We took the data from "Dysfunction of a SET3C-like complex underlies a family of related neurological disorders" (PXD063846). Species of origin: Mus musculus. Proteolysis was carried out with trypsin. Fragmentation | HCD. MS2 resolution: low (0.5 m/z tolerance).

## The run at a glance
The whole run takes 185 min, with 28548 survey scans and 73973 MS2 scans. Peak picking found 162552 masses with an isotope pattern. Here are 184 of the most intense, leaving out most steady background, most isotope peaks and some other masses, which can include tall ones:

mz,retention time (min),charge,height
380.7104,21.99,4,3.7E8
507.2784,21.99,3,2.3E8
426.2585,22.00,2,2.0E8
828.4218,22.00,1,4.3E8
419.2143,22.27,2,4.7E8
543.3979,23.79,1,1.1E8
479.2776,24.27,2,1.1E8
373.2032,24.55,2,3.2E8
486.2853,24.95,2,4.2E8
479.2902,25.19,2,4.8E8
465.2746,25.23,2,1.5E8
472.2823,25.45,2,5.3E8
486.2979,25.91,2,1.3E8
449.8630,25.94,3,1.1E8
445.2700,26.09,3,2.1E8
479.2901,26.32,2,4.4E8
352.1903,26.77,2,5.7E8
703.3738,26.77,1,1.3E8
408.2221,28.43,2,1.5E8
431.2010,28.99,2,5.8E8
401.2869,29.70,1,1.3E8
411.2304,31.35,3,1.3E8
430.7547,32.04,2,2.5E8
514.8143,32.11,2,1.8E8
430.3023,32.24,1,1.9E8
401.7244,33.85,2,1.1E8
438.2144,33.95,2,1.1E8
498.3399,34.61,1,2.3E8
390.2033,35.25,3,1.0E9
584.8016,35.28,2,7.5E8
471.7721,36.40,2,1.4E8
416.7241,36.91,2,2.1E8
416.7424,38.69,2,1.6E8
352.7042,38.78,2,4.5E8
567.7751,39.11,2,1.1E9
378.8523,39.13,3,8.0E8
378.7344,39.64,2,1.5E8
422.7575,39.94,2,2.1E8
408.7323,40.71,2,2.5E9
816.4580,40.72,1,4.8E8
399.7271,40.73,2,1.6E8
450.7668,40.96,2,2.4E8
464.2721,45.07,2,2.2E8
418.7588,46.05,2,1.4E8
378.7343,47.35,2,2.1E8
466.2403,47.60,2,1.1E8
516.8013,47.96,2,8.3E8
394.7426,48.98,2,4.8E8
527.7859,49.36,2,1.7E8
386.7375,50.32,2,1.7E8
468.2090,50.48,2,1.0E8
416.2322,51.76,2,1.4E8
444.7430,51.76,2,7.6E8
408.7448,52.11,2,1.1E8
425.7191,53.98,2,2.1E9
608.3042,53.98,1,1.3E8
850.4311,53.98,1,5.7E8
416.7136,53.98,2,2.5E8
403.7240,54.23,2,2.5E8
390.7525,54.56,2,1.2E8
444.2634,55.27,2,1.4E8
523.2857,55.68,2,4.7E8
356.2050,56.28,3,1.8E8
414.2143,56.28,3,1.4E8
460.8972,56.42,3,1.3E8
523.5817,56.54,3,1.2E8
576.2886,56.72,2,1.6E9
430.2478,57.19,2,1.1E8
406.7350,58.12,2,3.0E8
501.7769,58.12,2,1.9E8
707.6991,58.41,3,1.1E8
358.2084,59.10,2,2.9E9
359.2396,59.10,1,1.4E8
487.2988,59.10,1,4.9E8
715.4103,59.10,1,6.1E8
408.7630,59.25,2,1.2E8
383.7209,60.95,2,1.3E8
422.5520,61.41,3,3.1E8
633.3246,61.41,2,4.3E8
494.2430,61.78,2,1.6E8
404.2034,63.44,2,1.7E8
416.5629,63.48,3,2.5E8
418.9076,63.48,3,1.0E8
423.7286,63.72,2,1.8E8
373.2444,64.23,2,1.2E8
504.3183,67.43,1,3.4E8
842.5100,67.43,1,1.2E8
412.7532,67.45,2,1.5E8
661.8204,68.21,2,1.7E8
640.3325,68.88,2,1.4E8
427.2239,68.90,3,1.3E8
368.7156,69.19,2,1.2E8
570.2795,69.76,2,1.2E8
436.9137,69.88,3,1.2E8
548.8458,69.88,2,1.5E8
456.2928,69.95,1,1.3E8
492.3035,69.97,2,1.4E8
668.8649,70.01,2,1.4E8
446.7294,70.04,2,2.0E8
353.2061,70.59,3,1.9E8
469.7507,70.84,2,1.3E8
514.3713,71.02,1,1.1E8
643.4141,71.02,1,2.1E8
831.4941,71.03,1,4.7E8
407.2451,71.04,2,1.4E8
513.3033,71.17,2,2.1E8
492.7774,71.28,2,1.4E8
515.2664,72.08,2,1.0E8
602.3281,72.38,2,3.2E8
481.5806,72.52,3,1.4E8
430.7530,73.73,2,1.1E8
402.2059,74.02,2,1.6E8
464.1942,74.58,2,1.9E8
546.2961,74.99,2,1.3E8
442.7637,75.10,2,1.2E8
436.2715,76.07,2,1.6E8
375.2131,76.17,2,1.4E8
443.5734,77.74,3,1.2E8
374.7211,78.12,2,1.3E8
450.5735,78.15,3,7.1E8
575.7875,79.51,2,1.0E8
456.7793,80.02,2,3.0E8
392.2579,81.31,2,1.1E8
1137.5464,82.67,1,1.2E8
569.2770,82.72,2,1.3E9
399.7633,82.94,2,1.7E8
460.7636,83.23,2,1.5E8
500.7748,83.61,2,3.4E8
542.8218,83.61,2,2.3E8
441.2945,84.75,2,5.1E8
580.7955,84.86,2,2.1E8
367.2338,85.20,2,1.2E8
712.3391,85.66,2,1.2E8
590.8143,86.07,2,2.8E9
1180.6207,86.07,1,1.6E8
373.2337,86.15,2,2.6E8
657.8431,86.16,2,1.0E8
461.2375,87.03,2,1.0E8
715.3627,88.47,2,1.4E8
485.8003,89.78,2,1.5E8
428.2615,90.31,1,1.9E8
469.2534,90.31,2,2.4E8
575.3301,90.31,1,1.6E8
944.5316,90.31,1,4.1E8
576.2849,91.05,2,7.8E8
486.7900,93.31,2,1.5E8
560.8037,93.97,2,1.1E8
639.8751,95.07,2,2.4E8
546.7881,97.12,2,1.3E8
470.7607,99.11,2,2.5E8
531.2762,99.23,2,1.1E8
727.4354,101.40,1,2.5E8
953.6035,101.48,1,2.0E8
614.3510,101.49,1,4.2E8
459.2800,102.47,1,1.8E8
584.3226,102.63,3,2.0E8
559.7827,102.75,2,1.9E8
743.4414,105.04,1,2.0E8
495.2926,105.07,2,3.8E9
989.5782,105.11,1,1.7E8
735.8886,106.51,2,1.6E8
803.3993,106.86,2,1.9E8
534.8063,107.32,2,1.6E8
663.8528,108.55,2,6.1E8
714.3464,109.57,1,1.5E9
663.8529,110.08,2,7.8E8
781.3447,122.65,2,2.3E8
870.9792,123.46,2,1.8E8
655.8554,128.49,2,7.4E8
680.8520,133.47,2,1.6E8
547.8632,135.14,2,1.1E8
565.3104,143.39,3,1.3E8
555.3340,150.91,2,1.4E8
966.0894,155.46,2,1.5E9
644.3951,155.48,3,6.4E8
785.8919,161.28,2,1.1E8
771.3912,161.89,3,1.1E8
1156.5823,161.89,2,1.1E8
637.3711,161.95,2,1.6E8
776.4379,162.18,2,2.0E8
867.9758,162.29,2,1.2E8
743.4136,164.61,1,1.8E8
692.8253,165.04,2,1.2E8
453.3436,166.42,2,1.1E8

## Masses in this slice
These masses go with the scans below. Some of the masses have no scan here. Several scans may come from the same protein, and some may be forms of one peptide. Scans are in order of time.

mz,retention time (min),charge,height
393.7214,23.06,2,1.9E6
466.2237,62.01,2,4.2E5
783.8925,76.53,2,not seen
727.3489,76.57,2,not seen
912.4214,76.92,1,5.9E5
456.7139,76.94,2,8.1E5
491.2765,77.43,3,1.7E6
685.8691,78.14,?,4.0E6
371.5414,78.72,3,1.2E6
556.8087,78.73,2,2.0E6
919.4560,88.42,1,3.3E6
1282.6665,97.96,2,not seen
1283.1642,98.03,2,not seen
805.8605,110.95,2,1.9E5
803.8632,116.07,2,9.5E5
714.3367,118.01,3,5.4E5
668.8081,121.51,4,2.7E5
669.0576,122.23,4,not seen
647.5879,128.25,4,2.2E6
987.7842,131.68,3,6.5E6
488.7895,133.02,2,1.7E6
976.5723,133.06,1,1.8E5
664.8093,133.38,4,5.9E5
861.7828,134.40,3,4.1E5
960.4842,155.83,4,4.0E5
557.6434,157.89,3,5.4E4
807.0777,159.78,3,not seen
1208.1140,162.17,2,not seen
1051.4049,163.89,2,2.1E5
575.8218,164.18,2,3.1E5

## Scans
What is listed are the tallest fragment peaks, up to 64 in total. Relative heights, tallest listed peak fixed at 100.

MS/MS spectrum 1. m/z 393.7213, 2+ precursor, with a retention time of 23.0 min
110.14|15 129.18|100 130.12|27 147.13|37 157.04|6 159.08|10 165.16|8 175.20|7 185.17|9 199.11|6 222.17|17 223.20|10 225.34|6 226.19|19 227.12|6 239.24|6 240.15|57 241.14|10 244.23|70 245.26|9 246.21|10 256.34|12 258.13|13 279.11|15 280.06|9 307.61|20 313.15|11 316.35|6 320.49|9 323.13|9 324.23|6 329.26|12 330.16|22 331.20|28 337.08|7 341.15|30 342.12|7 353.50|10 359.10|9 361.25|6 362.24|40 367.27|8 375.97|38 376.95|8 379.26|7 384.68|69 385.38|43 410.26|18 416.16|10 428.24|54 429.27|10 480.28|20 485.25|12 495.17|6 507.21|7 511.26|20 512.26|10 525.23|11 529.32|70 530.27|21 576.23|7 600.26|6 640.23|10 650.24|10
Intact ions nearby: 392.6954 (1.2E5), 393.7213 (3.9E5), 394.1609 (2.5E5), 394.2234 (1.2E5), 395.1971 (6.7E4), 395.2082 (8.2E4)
Peptide: EKTPSPK (near certain)
Peaks accounted for: 147.13 y1+, 244.23 y2+, 428.24 y4+, 529.32 y5+, 329.26 y6++, 258.13 b2+, 359.10 b3+, 129.18 y1-H2O+, 226.19 y2-H2O+, 410.26 y4-H2O+, 511.26 y5-H2O+, 240.15 b2-H2O+, 341.15 b3-H2O+, 525.23 b5-H2O+, 331.20 y3+ or a3+, 384.68 p-H2O++, 429.27 y4+ 13C, 530.27 y5+ 13C

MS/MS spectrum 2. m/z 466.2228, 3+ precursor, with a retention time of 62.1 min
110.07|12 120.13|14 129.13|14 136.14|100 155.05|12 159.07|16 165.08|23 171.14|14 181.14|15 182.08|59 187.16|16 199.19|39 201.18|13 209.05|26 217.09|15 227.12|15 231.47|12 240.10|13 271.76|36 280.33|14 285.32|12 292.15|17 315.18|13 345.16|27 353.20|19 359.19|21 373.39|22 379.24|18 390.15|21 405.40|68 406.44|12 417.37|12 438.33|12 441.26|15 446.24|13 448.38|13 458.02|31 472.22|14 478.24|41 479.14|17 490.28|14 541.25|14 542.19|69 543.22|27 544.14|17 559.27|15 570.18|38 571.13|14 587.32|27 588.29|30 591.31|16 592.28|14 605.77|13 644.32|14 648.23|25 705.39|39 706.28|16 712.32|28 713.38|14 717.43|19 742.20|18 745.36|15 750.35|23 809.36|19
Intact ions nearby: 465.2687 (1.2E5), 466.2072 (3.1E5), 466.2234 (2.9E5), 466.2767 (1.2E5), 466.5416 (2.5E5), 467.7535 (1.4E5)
Peptide: not identified

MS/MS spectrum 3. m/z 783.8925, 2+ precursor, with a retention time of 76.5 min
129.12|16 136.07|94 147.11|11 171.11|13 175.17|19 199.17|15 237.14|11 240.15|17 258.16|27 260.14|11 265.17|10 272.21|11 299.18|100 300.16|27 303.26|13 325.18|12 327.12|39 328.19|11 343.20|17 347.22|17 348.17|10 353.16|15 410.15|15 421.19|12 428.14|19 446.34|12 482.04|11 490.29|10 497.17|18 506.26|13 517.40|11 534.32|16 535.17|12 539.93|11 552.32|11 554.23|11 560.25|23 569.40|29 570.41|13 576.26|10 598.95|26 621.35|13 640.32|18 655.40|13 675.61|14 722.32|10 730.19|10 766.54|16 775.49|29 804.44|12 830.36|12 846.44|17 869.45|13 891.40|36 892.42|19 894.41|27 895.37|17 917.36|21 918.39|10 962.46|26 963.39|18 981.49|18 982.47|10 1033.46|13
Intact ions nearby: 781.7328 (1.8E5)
Peptide: LGSLYAASEDQEKR (near certain)
Peaks accounted for: 175.17 y1+, 303.26 y2+, 560.25 y4+, 804.44 y6+, 891.40 y7+, 446.34 y7++, 962.46 y8+, 1033.46 y9+, 517.40 y9++, 598.95 y10++, 655.40 y11++, 171.11 b2+, 258.16 b3+, 534.32 b5+, 240.15 b3-H2O+, 353.16 b4-H2O+, 343.20 a4+, 506.26 a5+, 136.07 immonium Y, 963.39 y8+ 13C

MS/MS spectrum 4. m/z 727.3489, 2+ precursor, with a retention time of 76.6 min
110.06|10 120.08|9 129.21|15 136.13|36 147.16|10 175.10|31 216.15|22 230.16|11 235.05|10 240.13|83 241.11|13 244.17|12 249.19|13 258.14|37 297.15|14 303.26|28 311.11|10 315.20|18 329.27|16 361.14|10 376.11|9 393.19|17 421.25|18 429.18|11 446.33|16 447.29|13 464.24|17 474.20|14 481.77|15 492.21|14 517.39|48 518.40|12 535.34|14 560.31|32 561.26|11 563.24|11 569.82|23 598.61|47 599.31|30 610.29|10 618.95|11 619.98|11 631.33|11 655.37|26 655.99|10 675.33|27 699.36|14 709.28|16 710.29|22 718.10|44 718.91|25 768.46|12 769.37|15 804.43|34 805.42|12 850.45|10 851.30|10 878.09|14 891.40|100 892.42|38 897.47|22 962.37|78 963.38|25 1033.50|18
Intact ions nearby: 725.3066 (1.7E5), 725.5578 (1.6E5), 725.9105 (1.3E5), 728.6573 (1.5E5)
Compared with scan 3, the neutral mass is about 113.09 Da lighter. Shared peaks include that scan's y6+, y7+, y7++, y8+, y9+, y9++, y10++ and y11++. Moved by the same mass: that scan's b5+ to 421.25 (b4+ here).
Peptide: GSLYAASEDQEKR (near certain)
Peaks accounted for: 175.10 y1+, 303.26 y2+, 560.31 y4+, 675.33 y5+, 804.43 y6+, 891.40 y7+, 446.33 y7++, 962.37 y8+, 481.77 y8++, 1033.50 y9+, 517.39 y9++, 598.61 y10++, 655.37 y11++, 258.14 b3+, 421.25 b4+, 492.21 b5+, 563.24 b6+, 240.13 b3-H2O+, 474.20 b5-H2O+, 230.16 a3+, 393.19 a4+, 464.24 a5+, 718.10 p-H2O++, 136.13 immonium Y, 561.26 y4+ 13C, 805.42 y6+ 13C, 892.42 y7+ 13C, 963.38 y8+ 13C

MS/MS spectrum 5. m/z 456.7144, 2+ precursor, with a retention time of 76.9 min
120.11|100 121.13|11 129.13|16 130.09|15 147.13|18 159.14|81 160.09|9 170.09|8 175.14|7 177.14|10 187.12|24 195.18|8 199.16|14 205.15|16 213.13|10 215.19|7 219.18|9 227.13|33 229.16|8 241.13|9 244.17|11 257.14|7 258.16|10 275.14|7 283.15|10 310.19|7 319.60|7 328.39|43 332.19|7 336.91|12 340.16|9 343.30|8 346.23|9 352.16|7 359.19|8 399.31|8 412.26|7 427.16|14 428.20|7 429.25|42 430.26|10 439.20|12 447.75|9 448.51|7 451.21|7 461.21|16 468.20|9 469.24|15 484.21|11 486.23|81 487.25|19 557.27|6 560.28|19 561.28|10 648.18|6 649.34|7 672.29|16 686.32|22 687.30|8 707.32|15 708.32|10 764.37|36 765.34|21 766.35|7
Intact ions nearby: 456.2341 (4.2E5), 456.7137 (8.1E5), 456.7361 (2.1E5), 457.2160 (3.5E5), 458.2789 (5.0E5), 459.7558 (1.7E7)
Peptide: (pyro)-QEWGPGQK (near certain)
Peaks accounted for: 147.13 y1+, 275.14 y2+, 332.19 y3+, 429.25 y4+, 215.19 y4++, 486.23 y5+, 672.29 y6+, 336.91 y6++, 241.13 b2+, 427.16 b3+, 484.21 b4+, 766.35 b7+, 129.13 y1-H2O+, 257.14 y2-H2O+, 258.16 y2-NH3+, 412.26 y4-NH3+, 469.24 y5-NH3+, 213.13 a2+, 447.75 p-H2O++, 159.14 immonium W, 430.26 y4+ 13C, 487.25 y5+ 13C

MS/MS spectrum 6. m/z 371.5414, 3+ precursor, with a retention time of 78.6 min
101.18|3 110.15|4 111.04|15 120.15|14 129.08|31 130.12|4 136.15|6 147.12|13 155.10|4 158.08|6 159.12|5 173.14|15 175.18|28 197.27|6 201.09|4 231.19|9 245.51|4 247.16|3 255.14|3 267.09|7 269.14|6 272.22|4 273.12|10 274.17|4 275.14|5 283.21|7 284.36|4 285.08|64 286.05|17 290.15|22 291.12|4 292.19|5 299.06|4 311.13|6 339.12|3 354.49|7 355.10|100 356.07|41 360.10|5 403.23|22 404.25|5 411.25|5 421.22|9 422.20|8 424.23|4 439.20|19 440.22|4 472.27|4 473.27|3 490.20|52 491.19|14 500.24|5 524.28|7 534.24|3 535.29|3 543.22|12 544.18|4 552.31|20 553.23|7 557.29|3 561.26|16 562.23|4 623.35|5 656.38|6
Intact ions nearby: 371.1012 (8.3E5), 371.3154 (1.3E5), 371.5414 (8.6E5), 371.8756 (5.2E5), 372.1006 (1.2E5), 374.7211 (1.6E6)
Peptide: KYFLASLDR (near certain)
Peaks accounted for: 175.18 y1+, 290.15 y2+, 403.23 y3+, 490.20 y4+, 561.26 y5+, 292.19 b2+, 439.20 b3+, 552.31 b4+, 623.35 b5+, 158.08 y1-NH3+, 273.12 y2-NH3+, 275.14 b2-NH3+, 421.22 b3-H2O+, 120.15 immonium F, 136.15 immonium Y, 404.25 y3+ 13C, 440.22 b3+ 13C, 491.19 y4+ 13C, 553.23 b4+ 13C, 562.23 y5+ 13C

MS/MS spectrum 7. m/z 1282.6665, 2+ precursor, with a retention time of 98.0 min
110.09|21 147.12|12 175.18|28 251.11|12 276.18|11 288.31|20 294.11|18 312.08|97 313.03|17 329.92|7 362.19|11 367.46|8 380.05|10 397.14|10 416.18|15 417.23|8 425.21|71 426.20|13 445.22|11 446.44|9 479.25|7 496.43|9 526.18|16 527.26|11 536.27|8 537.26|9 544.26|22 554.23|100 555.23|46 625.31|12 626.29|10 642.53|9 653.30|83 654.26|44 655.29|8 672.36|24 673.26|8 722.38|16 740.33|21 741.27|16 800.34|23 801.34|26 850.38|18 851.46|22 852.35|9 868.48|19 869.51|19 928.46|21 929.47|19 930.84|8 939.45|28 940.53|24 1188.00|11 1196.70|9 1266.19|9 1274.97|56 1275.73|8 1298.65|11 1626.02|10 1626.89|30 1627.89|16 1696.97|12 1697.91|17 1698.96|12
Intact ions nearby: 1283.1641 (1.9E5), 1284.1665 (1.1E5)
Peptide: SSHLEVSQASQLLQQQQQQQLR (near certain)
Peaks accounted for: 288.31 y2+, 416.18 y3+, 544.26 y4+, 672.36 y5+, 800.34 y6+, 928.46 y7+, 1696.97 y14+, 312.08 b3+, 425.21 b4+, 554.23 b5+, 653.30 b6+, 740.33 b7+, 868.48 b8+, 939.45 b9+, 294.11 b3-H2O+, 536.27 b5-H2O+, 537.26 b5-NH3+, 722.38 b7-H2O+, 850.38 b8-H2O+, 851.46 b8-NH3+, 147.12 a2+, 397.14 a4+, 625.31 a6+, 175.18 y1+ or b2+, 110.09 immonium H, 426.20 b4+ 13C, 555.23 b5+ 13C, 654.26 b6+ 13C, 673.26 y5+ 13C, 852.35 b8-NH3+ 13C

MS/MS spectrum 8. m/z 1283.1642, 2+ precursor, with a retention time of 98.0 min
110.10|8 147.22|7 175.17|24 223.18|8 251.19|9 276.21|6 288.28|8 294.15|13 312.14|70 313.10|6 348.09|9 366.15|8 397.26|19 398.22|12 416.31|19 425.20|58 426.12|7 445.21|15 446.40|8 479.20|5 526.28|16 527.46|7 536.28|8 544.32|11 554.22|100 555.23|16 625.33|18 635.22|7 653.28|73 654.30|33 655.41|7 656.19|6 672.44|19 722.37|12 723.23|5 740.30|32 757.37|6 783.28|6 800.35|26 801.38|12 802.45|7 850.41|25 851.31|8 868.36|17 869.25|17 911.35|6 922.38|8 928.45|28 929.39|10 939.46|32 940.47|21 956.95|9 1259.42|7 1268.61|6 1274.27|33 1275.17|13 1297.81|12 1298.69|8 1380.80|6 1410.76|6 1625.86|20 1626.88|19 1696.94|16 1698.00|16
Peptide: SSHLEVSQASQLLQQQQQQQLR isolated at M+1 (near certain)
Peaks accounted for: 288.28 y2+, 416.31 y3+, 544.32 y4+, 672.44 y5+, 800.35 y6+, 928.45 y7+, 1297.81 y10+, 1410.76 y11+, 1625.86 y13+, 1696.94 y14+, 956.95 y16++, 312.14 b3+, 425.20 b4+, 554.22 b5+, 653.28 b6+, 740.30 b7+, 868.36 b8+, 939.46 b9+, 1380.80 b13+, 783.28 y6-NH3+, 294.15 b3-H2O+, 536.28 b5-H2O+, 635.22 b6-H2O+, 722.37 b7-H2O+, 850.41 b8-H2O+, 922.38 b9-NH3+, 147.22 a2+, 397.26 a4+, 625.33 a6+, 175.17 y1+ or b2+, 526.28 a5+ or y4-H2O+, 110.10 immonium H, 426.12 b4+ 13C, 555.23 b5+ 13C, 654.30 b6+ 13C, 723.23 b7-H2O+ 13C, 801.38 y6+ 13C, 929.39 y7+ 13C, 940.47 b9+ 13C, 1298.69 y10+ 13C, 1626.88 y13+ 13C, 1698.00 y14+ 13C

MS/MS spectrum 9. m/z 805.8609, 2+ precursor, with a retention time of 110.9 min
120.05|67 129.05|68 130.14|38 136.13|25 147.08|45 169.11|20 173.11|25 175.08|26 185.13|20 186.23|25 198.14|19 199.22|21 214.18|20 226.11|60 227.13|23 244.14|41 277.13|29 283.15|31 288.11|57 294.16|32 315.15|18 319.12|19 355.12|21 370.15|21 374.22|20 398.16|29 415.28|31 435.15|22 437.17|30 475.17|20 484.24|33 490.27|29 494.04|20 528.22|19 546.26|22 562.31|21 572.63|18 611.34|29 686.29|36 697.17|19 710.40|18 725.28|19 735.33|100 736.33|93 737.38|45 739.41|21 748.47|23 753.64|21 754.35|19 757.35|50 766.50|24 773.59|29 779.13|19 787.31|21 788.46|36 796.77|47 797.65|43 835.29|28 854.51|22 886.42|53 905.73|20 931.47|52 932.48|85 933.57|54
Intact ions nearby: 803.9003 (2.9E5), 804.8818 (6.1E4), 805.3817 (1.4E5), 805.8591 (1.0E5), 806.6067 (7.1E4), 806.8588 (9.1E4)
Peptide: DKGNFYEASDW(kyn)FK (very likely)
Peaks accounted for: 147.08 y1+, 294.16 y2+, 484.24 y3+, 686.29 y5+, 757.35 y6+, 886.42 y7+, 748.47 y12++, 244.14 b2+, 415.28 b4+, 562.31 b5+, 725.28 b6+, 854.51 b7+, 129.05 y1-H2O+, 277.13 y2-NH3+, 226.11 b2-H2O+, 283.15 b3-H2O+, 398.16 b4-NH3+, 796.77 p-H2O++, 120.05 immonium F, 136.13 immonium Y

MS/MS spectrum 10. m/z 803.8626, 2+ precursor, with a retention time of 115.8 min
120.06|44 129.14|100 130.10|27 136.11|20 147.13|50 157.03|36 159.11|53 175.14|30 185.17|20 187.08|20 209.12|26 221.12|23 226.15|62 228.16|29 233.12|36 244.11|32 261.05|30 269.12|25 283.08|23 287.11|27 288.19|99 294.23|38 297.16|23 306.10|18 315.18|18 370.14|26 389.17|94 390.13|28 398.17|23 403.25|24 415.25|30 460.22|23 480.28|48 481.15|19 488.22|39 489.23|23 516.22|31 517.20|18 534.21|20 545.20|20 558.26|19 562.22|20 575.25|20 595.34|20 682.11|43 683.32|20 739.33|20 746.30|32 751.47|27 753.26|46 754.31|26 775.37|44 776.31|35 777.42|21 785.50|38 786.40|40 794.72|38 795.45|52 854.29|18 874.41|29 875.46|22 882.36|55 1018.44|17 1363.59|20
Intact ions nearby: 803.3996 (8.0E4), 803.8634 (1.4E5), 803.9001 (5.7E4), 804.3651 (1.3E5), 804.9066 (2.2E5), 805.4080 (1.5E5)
Compared with scan 9, the neutral mass is about 4.00 Da lighter. The peaks in common include that scan's b2+, b4+, b5+, b7+, y1+ and y2+. Shifted by that mass, divided by the ion's charge: scan 9's y3+ to 480.28, y6+ to 753.26, y7+ to 882.36, y12++ to 746.30.
Peptide: DKGNFYEASDWFK (near certain)
Peaks accounted for: 147.13 y1+, 294.23 y2+, 480.28 y3+, 595.34 y4+, 753.26 y6+, 882.36 y7+, 1363.59 y11+, 746.30 y12++, 244.11 b2+, 415.25 b4+, 562.22 b5+, 854.29 b7+, 129.14 y1-H2O+, 226.15 b2-H2O+, 283.08 b3-H2O+, 398.17 b4-NH3+, 545.20 b5-NH3+, 534.21 a5+, 794.72 p-H2O++, 120.06 immonium F, 136.11 immonium Y, 159.11 immonium W, 481.15 y3+ 13C, 754.31 y6+ 13C

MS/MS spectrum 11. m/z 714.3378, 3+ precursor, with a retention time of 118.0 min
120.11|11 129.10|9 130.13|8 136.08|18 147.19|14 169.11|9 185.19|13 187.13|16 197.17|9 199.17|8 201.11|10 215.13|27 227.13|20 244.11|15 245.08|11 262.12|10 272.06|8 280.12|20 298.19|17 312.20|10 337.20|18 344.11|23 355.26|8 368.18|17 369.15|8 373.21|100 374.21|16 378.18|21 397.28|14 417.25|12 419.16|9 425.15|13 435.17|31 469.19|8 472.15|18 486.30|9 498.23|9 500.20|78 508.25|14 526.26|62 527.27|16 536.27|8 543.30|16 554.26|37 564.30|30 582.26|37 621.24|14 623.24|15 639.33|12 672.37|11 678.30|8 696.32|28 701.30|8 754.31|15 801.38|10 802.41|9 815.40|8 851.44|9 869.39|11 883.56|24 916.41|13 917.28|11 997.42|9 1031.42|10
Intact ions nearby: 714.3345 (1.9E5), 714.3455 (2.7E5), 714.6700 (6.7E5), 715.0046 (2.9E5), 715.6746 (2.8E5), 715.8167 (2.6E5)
Peptide: no reliable match

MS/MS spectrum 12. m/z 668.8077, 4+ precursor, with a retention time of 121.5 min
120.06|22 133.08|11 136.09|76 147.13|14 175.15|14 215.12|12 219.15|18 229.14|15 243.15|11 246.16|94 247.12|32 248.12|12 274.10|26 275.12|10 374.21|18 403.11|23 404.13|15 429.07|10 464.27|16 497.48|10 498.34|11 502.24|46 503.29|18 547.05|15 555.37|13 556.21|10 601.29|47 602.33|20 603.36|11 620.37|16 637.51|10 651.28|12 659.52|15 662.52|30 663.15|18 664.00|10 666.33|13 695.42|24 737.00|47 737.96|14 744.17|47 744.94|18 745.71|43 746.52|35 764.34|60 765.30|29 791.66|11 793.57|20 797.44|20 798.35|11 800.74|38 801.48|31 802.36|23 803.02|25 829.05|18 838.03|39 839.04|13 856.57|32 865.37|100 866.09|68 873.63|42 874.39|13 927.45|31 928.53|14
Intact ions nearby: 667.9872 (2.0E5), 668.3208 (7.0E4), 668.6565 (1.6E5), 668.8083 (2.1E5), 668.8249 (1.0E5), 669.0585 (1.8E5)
Peptide: DHEKDQM(ox)TC(cam)LDTLAAYYVQQAR (near certain)
Peaks accounted for: 175.15 y1+, 246.16 y2+, 374.21 y3+, 502.24 y4+, 601.29 y5+, 764.34 y6+, 927.45 y7+, 695.42 b11++, 745.71 b12++, 838.03 b14++, 873.63 b15++, 229.14 y2-NH3+, 464.27 y7++ or b11+++, 136.09 immonium Y, 503.29 y4+ 13C, 602.33 y5+ 13C, 765.30 y6+ 13C, 928.53 y7+ 13C

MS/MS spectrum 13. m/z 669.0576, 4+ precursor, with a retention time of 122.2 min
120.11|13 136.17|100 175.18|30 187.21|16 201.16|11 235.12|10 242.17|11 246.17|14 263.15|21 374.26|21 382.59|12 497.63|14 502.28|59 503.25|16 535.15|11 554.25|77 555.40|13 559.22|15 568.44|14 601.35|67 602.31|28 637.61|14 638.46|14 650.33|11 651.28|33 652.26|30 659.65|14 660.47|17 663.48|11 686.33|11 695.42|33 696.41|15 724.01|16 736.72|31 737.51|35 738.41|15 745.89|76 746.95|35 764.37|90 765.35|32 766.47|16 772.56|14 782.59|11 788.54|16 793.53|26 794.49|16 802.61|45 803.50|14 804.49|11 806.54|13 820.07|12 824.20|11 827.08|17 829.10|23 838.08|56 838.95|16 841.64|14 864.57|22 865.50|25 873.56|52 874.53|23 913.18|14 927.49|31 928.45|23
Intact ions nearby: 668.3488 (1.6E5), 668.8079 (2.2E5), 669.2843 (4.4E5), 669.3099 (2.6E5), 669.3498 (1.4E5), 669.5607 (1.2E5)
Peptide: DHEKDQM(ox)TC(cam)LDTLAAYYVQQAR isolated at M+1 (near certain)
Peaks accounted for: 175.18 y1+, 246.17 y2+, 374.26 y3+, 502.28 y4+, 601.35 y5+, 764.37 y6+, 927.49 y7+, 695.42 b11++, 745.89 b12++, 802.61 b13++, 838.08 b14++, 873.56 b15++, 235.12 b2-H2O+, 793.53 b13-H2O++, 864.57 b15-H2O++, 136.17 immonium Y, 503.25 y4+ 13C, 602.31 y5+ 13C, 765.35 y6+ 13C, 928.45 y7+ 13C

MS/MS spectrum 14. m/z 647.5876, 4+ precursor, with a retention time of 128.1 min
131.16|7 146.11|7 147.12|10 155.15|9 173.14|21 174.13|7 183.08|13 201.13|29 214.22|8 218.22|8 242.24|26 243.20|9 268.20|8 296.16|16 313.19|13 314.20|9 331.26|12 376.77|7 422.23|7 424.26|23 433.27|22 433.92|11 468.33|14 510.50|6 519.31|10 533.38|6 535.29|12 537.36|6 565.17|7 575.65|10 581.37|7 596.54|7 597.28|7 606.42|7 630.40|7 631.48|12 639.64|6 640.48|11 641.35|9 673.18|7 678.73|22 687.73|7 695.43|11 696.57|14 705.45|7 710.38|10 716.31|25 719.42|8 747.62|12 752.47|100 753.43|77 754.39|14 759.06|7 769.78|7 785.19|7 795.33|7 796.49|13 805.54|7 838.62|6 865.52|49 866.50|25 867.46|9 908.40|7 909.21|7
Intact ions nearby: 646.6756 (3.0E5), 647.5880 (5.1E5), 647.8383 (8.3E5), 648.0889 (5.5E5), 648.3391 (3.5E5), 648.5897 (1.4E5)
Peptide: EALQINQDHPDAW(kyn)SLIGNLHLAK (likely)
Peaks accounted for: 147.12 y1+, 218.22 y2+, 331.26 y3+, 468.33 y4+, 581.37 y5+, 695.43 y6+, 752.47 y7+, 376.77 y7++, 865.52 y8+, 433.27 y8++, 533.38 y10++, 838.62 y15++, 640.48 y17+++, 716.31 y19+++, 201.13 b2+, 631.48 b11++, 805.54 b14++, 313.19 y3-H2O+, 183.08 b2-H2O+, 296.16 b3-H2O+, 424.26 b4-H2O+, 537.36 b5-H2O+, 173.14 a2+, 796.49 b14-H2O++ or y21+++, 866.50 y8+ 13C

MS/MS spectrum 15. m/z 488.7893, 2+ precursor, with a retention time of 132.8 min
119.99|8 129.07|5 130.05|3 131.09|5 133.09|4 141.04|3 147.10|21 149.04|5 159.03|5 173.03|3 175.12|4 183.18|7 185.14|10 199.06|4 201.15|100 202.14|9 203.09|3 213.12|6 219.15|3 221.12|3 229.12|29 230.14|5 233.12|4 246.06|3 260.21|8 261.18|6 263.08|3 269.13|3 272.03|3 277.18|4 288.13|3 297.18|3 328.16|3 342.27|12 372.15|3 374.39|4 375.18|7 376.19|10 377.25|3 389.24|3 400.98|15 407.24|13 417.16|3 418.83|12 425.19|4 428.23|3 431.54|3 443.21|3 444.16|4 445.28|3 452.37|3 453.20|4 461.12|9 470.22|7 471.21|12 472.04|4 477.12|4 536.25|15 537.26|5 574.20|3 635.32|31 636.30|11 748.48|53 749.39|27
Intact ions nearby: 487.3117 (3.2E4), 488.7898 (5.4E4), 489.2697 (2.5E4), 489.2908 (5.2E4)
Peptide: DIIVEFIK (near certain)
Peaks accounted for: 147.10 y1+, 260.21 y2+, 407.24 y3+, 536.25 y4+, 635.32 y5+, 748.48 y6+, 229.12 b2+, 342.27 b3+, 129.07 y1-H2O+, 389.24 y3-H2O+, 201.15 a2+, 119.99 immonium F, 537.26 y4+ 13C, 636.30 y5+ 13C, 749.39 y6+ 13C

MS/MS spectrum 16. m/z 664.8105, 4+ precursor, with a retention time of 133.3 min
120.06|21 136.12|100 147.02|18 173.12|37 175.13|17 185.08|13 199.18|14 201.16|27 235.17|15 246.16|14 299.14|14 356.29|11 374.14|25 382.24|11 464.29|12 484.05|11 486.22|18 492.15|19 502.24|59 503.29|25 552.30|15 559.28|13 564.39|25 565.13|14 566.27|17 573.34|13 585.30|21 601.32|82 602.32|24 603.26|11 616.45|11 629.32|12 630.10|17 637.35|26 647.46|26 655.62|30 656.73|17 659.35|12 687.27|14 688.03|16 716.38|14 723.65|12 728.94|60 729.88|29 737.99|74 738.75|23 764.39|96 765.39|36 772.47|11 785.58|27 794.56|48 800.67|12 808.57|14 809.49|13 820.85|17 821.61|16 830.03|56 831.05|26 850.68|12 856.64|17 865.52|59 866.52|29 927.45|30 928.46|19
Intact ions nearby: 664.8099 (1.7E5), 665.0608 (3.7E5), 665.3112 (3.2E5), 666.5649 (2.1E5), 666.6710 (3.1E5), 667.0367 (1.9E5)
Against scan 12, this peptide measures about 15.99 Da lighter. Recurring here: scan 12's y1+, y2+, y3+, y4+, y5+, y6+ and y7+. Shifted by that mass, divided by the ion's charge: scan 12's b11++ to 687.27, b12++ to 737.99, b14++ to 830.03, b15++ to 865.52.
Peptide: DHEKDQMTC(cam)LDTLAAYYVQQAR (near certain)
Peaks accounted for: 175.13 y1+, 246.16 y2+, 374.14 y3+, 502.24 y4+, 601.32 y5+, 764.39 y6+, 927.45 y7+, 464.29 y7++, 573.34 b9++, 687.27 b11++, 737.99 b12++, 794.56 b13++, 830.03 b14++, 865.52 b15++, 728.94 b12-H2O++, 820.85 b14-H2O++, 136.12 immonium Y, 503.29 y4+ 13C, 602.32 y5+ 13C, 765.39 y6+ 13C, 928.46 y7+ 13C

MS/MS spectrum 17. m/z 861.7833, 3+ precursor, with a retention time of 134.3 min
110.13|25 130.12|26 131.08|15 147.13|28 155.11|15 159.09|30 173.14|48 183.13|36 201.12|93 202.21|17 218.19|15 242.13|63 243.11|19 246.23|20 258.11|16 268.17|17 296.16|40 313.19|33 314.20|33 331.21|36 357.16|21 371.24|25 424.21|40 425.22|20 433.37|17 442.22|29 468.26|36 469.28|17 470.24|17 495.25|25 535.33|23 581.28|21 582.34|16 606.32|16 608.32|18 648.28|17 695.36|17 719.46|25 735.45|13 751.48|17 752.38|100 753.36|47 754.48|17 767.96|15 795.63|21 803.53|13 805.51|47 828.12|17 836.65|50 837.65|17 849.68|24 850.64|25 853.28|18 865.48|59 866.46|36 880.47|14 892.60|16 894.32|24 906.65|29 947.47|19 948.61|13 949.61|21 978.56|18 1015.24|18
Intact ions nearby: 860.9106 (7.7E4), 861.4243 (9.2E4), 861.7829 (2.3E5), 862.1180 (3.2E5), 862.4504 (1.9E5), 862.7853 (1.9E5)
Peptide: EALQINQDHPDAWSLIGNLHLAK (near certain)
Peaks accounted for: 147.13 y1+, 218.19 y2+, 331.21 y3+, 468.26 y4+, 581.28 y5+, 695.36 y6+, 752.38 y7+, 865.48 y8+, 433.37 y8++, 978.56 y9+, 719.46 y13++, 767.96 y14++, 836.65 y15++, 1015.24 y18++, 201.12 b2+, 442.22 b4+, 803.53 b14++, 313.19 y3-H2O+, 735.45 y7-NH3+, 296.16 b3-H2O+, 424.21 b4-H2O+, 173.14 a2+, 894.32 b8-H2O+ or y16++, 110.13 immonium H, 159.09 immonium W, 753.36 y7+ 13C, 866.46 y8+ 13C

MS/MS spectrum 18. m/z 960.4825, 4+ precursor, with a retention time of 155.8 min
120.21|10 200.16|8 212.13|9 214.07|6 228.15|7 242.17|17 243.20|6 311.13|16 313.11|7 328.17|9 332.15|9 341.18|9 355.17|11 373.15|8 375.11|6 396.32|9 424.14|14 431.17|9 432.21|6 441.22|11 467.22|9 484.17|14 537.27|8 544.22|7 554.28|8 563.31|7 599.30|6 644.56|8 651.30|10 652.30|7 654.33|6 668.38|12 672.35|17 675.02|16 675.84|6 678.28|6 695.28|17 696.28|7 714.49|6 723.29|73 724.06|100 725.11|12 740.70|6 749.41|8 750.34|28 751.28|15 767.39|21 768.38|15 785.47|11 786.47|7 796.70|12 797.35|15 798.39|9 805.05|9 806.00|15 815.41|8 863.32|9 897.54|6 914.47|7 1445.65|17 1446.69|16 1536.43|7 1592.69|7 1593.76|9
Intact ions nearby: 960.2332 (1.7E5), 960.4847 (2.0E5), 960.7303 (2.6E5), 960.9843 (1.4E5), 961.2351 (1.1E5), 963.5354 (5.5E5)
Peptide: QAAGIINVPNPGSNQPAYVLQIFPPC(cam)EFSESHLSR isolated at M+1 (very likely)
Peaks accounted for: 375.11 y3+, 599.30 y5+, 675.02 y11++, 1445.65 y12+, 723.29 y12++, 1592.69 y13+, 1536.43 y27++, 200.16 b2+, 328.17 b4+, 441.22 b5+, 554.28 b6+, 668.38 b7+, 767.39 b8+, 311.13 b4-NH3+, 424.14 b5-NH3+, 537.27 b6-NH3+, 651.30 b7-NH3+, 749.41 b8-H2O+, 750.34 b8-NH3+, 797.35 y7-H2O+ or y13++, 120.21 immonium F, 751.28 b8-NH3+ 13C, 1446.69 y12+ 13C, 1593.76 y13+ 13C

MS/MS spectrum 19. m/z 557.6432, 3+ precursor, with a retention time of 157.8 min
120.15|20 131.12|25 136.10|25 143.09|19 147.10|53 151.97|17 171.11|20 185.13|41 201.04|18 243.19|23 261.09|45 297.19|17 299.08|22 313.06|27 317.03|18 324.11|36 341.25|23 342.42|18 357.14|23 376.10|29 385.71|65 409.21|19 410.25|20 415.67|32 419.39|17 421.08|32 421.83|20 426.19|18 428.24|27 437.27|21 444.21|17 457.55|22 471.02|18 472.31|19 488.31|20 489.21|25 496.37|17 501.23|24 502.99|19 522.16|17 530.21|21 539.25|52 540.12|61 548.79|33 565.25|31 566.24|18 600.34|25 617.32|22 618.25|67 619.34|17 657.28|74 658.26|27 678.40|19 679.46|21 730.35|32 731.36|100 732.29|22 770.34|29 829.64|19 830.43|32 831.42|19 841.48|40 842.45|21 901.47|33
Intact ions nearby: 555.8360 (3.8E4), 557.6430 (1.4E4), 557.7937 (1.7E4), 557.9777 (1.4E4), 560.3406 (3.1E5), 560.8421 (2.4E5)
Peptide: C(cam)VGALVGLAVLELN(deam)NK (very likely); or C(cam)VGALVGLAVLELNN(deam)K (long shot)
The site of the modification is ambiguous.
Fragments explained for the leading candidate: 147.10 y1+, 261.09 y2+, 376.10 y3+, 489.21 y4+, 618.25 y5+, 731.36 y6+, 830.43 y7+, 415.67 y7++, 901.47 y8+, 678.40 y13++, 317.03 b3+, 501.23 b5+, 657.28 b7+, 770.34 b8+, 385.71 b8++, 841.48 b9+, 421.08 b9++, 471.02 b10++, 299.08 b3-H2O+, 600.34 b6+ or y5-H2O+, 619.34 y5+ 13C, 658.26 b7+ 13C, 732.29 y6+ 13C, 831.42 y7+ 13C, 842.45 b9+ 13C

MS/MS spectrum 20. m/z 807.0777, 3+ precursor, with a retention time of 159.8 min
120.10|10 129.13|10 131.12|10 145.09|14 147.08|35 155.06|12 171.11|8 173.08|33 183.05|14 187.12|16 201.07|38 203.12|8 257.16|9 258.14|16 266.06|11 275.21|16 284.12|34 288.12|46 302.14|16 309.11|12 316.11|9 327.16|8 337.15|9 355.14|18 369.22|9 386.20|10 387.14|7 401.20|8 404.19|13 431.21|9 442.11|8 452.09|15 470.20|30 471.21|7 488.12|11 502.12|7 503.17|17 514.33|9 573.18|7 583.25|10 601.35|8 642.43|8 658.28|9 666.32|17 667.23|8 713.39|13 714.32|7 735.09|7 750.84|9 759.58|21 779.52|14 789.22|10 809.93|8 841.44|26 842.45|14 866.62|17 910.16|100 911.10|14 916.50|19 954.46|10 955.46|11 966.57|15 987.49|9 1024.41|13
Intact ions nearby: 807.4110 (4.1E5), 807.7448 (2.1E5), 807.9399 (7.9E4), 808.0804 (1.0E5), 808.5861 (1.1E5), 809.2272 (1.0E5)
Peptide: EATADISDVW(kyn)LNLAHIYVEQK (likely)
Peaks accounted for: 147.08 y1+, 275.21 y2+, 404.19 y3+, 503.17 y4+, 666.32 y5+, 779.52 y6+, 916.50 y7+, 987.49 y8+, 759.58 y12++, 866.62 y14++, 910.16 y15++, 966.57 y16++, 201.07 b2+, 302.14 b3+, 488.12 b5+, 601.35 b6+, 129.13 y1-H2O+, 257.16 y2-H2O+, 258.14 y2-NH3+, 386.20 y3-H2O+, 183.05 b2-H2O+, 284.12 b3-H2O+, 355.14 b4-H2O+, 470.20 b5-H2O+, 583.25 b6-H2O+, 173.08 a2+, 573.18 a6+, 471.21 b5-H2O+ 13C, 667.23 y5+ 13C

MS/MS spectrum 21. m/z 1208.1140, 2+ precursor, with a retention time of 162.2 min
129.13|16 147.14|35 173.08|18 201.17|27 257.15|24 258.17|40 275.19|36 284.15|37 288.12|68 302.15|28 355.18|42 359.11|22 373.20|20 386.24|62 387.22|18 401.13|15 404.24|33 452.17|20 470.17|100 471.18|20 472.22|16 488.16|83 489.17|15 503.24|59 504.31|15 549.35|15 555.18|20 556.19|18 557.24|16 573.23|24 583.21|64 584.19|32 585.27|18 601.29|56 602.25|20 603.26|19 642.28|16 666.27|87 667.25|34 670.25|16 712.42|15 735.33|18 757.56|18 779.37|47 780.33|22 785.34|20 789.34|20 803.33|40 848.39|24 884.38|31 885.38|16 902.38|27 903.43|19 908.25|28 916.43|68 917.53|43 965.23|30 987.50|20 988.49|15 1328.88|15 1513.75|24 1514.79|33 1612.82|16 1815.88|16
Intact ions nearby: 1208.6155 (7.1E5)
Peptide: EATADISDVWLNLAHIYVEQK (near certain)
Peaks accounted for: 147.14 y1+, 275.19 y2+, 404.24 y3+, 503.24 y4+, 666.27 y5+, 779.37 y6+, 916.43 y7+, 987.50 y8+, 1513.75 y12+, 757.56 y12++, 1612.82 y13+, 908.25 y15++, 201.17 b2+, 302.15 b3+, 373.20 b4+, 488.16 b5+, 601.29 b6+, 803.33 b8+, 902.38 b9+, 129.13 y1-H2O+, 257.15 y2-H2O+, 258.17 y2-NH3+, 386.24 y3-H2O+, 284.15 b3-H2O+, 355.18 b4-H2O+, 470.17 b5-H2O+, 583.21 b6-H2O+, 670.25 b7-H2O+, 785.34 b8-H2O+, 884.38 b9-H2O+, 173.08 a2+, 573.23 a6+, 471.18 b5-H2O+ 13C, 489.17 b5+ 13C, 504.31 y4+ 13C, 584.19 b6-H2O+ 13C, 602.25 b6+ 13C, 667.25 y5+ 13C, 780.33 y6+ 13C, 885.38 b9-H2O+ 13C, 903.43 b9+ 13C, 917.53 y7+ 13C, 988.49 y8+ 13C

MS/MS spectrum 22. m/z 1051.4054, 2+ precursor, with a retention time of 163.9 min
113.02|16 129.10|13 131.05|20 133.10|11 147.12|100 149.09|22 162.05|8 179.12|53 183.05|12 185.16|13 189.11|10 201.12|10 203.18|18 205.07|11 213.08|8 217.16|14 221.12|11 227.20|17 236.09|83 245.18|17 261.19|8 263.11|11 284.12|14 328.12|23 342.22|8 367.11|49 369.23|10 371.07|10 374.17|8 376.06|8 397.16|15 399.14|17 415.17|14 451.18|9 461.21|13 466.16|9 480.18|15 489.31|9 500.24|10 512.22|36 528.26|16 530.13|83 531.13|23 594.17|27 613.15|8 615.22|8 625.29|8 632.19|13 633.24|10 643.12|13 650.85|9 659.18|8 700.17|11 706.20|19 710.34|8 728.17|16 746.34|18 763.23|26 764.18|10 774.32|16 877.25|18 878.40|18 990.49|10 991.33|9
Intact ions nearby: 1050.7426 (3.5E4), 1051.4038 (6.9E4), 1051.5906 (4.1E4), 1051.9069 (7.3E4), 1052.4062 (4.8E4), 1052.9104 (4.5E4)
Peptide: SEPDDSDPFSFDGPEIMGC(cam) (near certain)
Peaks accounted for: 179.12 y1+, 236.09 y2+, 367.11 y3+, 480.18 y4+, 706.20 y6+, 763.23 y7+, 878.40 y8+, 217.16 b2+, 746.34 b7+, 990.49 b9+, 613.15 b6-H2O+, 728.17 b7-H2O+, 189.11 a2+, 764.18 y7+ 13C

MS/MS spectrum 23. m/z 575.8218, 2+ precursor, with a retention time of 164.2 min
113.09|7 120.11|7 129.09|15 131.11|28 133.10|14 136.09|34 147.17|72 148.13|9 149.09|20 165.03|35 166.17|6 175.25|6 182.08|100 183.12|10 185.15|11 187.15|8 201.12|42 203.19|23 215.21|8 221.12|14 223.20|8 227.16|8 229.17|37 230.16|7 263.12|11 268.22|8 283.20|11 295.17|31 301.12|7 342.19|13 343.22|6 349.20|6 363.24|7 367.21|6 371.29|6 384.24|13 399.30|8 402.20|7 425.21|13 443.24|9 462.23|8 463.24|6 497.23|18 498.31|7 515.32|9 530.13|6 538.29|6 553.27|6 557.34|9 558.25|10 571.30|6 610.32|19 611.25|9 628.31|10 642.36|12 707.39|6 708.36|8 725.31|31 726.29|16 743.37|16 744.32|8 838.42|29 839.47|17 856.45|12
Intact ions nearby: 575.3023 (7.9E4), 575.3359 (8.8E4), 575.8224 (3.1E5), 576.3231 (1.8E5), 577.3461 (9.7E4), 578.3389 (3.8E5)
Peptide: DLITQATLLY (near certain)
Peaks accounted for: 182.08 y1+, 295.17 y2+, 708.36 y6+, 229.17 b2+, 342.19 b3+, 443.24 b4+, 571.30 b5+, 642.36 b6+, 743.37 b7+, 856.45 b8+, 425.21 b4-H2O+, 553.27 b5-H2O+, 725.31 b7-H2O+, 838.42 b8-H2O+, 201.12 a2+, 136.09 immonium Y, 726.29 b7-H2O+ 13C, 744.32 b7+ 13C

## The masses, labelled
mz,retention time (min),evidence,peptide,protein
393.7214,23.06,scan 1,EKTPSPK,-
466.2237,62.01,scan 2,unassigned,-
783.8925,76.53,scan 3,LGSLYAASEDQEKR,Ctr9
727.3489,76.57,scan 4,GSLYAASEDQEKR,Ctr9
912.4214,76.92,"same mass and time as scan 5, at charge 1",(pyro)-QEWGPGQK,Ctr9
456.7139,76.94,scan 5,(pyro)-QEWGPGQK,Ctr9
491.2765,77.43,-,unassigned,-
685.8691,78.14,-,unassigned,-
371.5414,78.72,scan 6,KYFLASLDR,Ctr9
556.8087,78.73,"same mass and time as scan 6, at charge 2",KYFLASLDR,Ctr9
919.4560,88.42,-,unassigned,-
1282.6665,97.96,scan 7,SSHLEVSQASQLLQQQQQQQLR,-
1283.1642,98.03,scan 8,SSHLEVSQASQLLQQQQQQQLR isolated at M+1,-
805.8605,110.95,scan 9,DKGNFYEASDW(kyn)FK,Ctr9
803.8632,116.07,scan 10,DKGNFYEASDWFK,Ctr9
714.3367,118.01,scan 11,unassigned,-
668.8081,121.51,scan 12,DHEKDQM(ox)TC(cam)LDTLAAYYVQQAR,Ctr9
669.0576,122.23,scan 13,DHEKDQM(ox)TC(cam)LDTLAAYYVQQAR isolated at M+1,Ctr9
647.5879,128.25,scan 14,EALQINQDHPDAW(kyn)SLIGNLHLAK (uncertain),"Ctr9, if the peptide is right"
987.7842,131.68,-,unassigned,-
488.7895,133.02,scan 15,DIIVEFIK,Prpf38a
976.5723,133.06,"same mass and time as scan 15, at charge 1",DIIVEFIK,Prpf38a
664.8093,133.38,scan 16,DHEKDQMTC(cam)LDTLAAYYVQQAR,Ctr9
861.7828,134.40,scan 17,EALQINQDHPDAWSLIGNLHLAK,Ctr9
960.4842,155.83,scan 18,QAAGIINVPNPGSNQPAYVLQIFPPC(cam)EFSESHLSR isolated at M+1,-
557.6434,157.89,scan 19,C(cam)VGALVGLAVLELN(deam)NK (site uncertain),Ctr9
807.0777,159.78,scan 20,EATADISDVW(kyn)LNLAHIYVEQK (uncertain),"Ctr9, if the peptide is right"
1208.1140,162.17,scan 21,EATADISDVWLNLAHIYVEQK,Ctr9
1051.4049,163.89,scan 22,SEPDDSDPFSFDGPEIMGC(cam),-
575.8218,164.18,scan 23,DLITQATLLY,Ctr9

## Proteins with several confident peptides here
- Scans 3, 4, 5, 6, 9, 10, 12, 13, 16, 17, 19, 21 and 23: 10 peptides of RNA polymerase-associated protein CTR9 homolog (Ctr9, Q62018). These scans cover residues 77-98, 108-117, 231-246, 381-394, 472-480, 543-586 and 675-695 of its 1173 residues. Scans 14 and 20 may belong here too.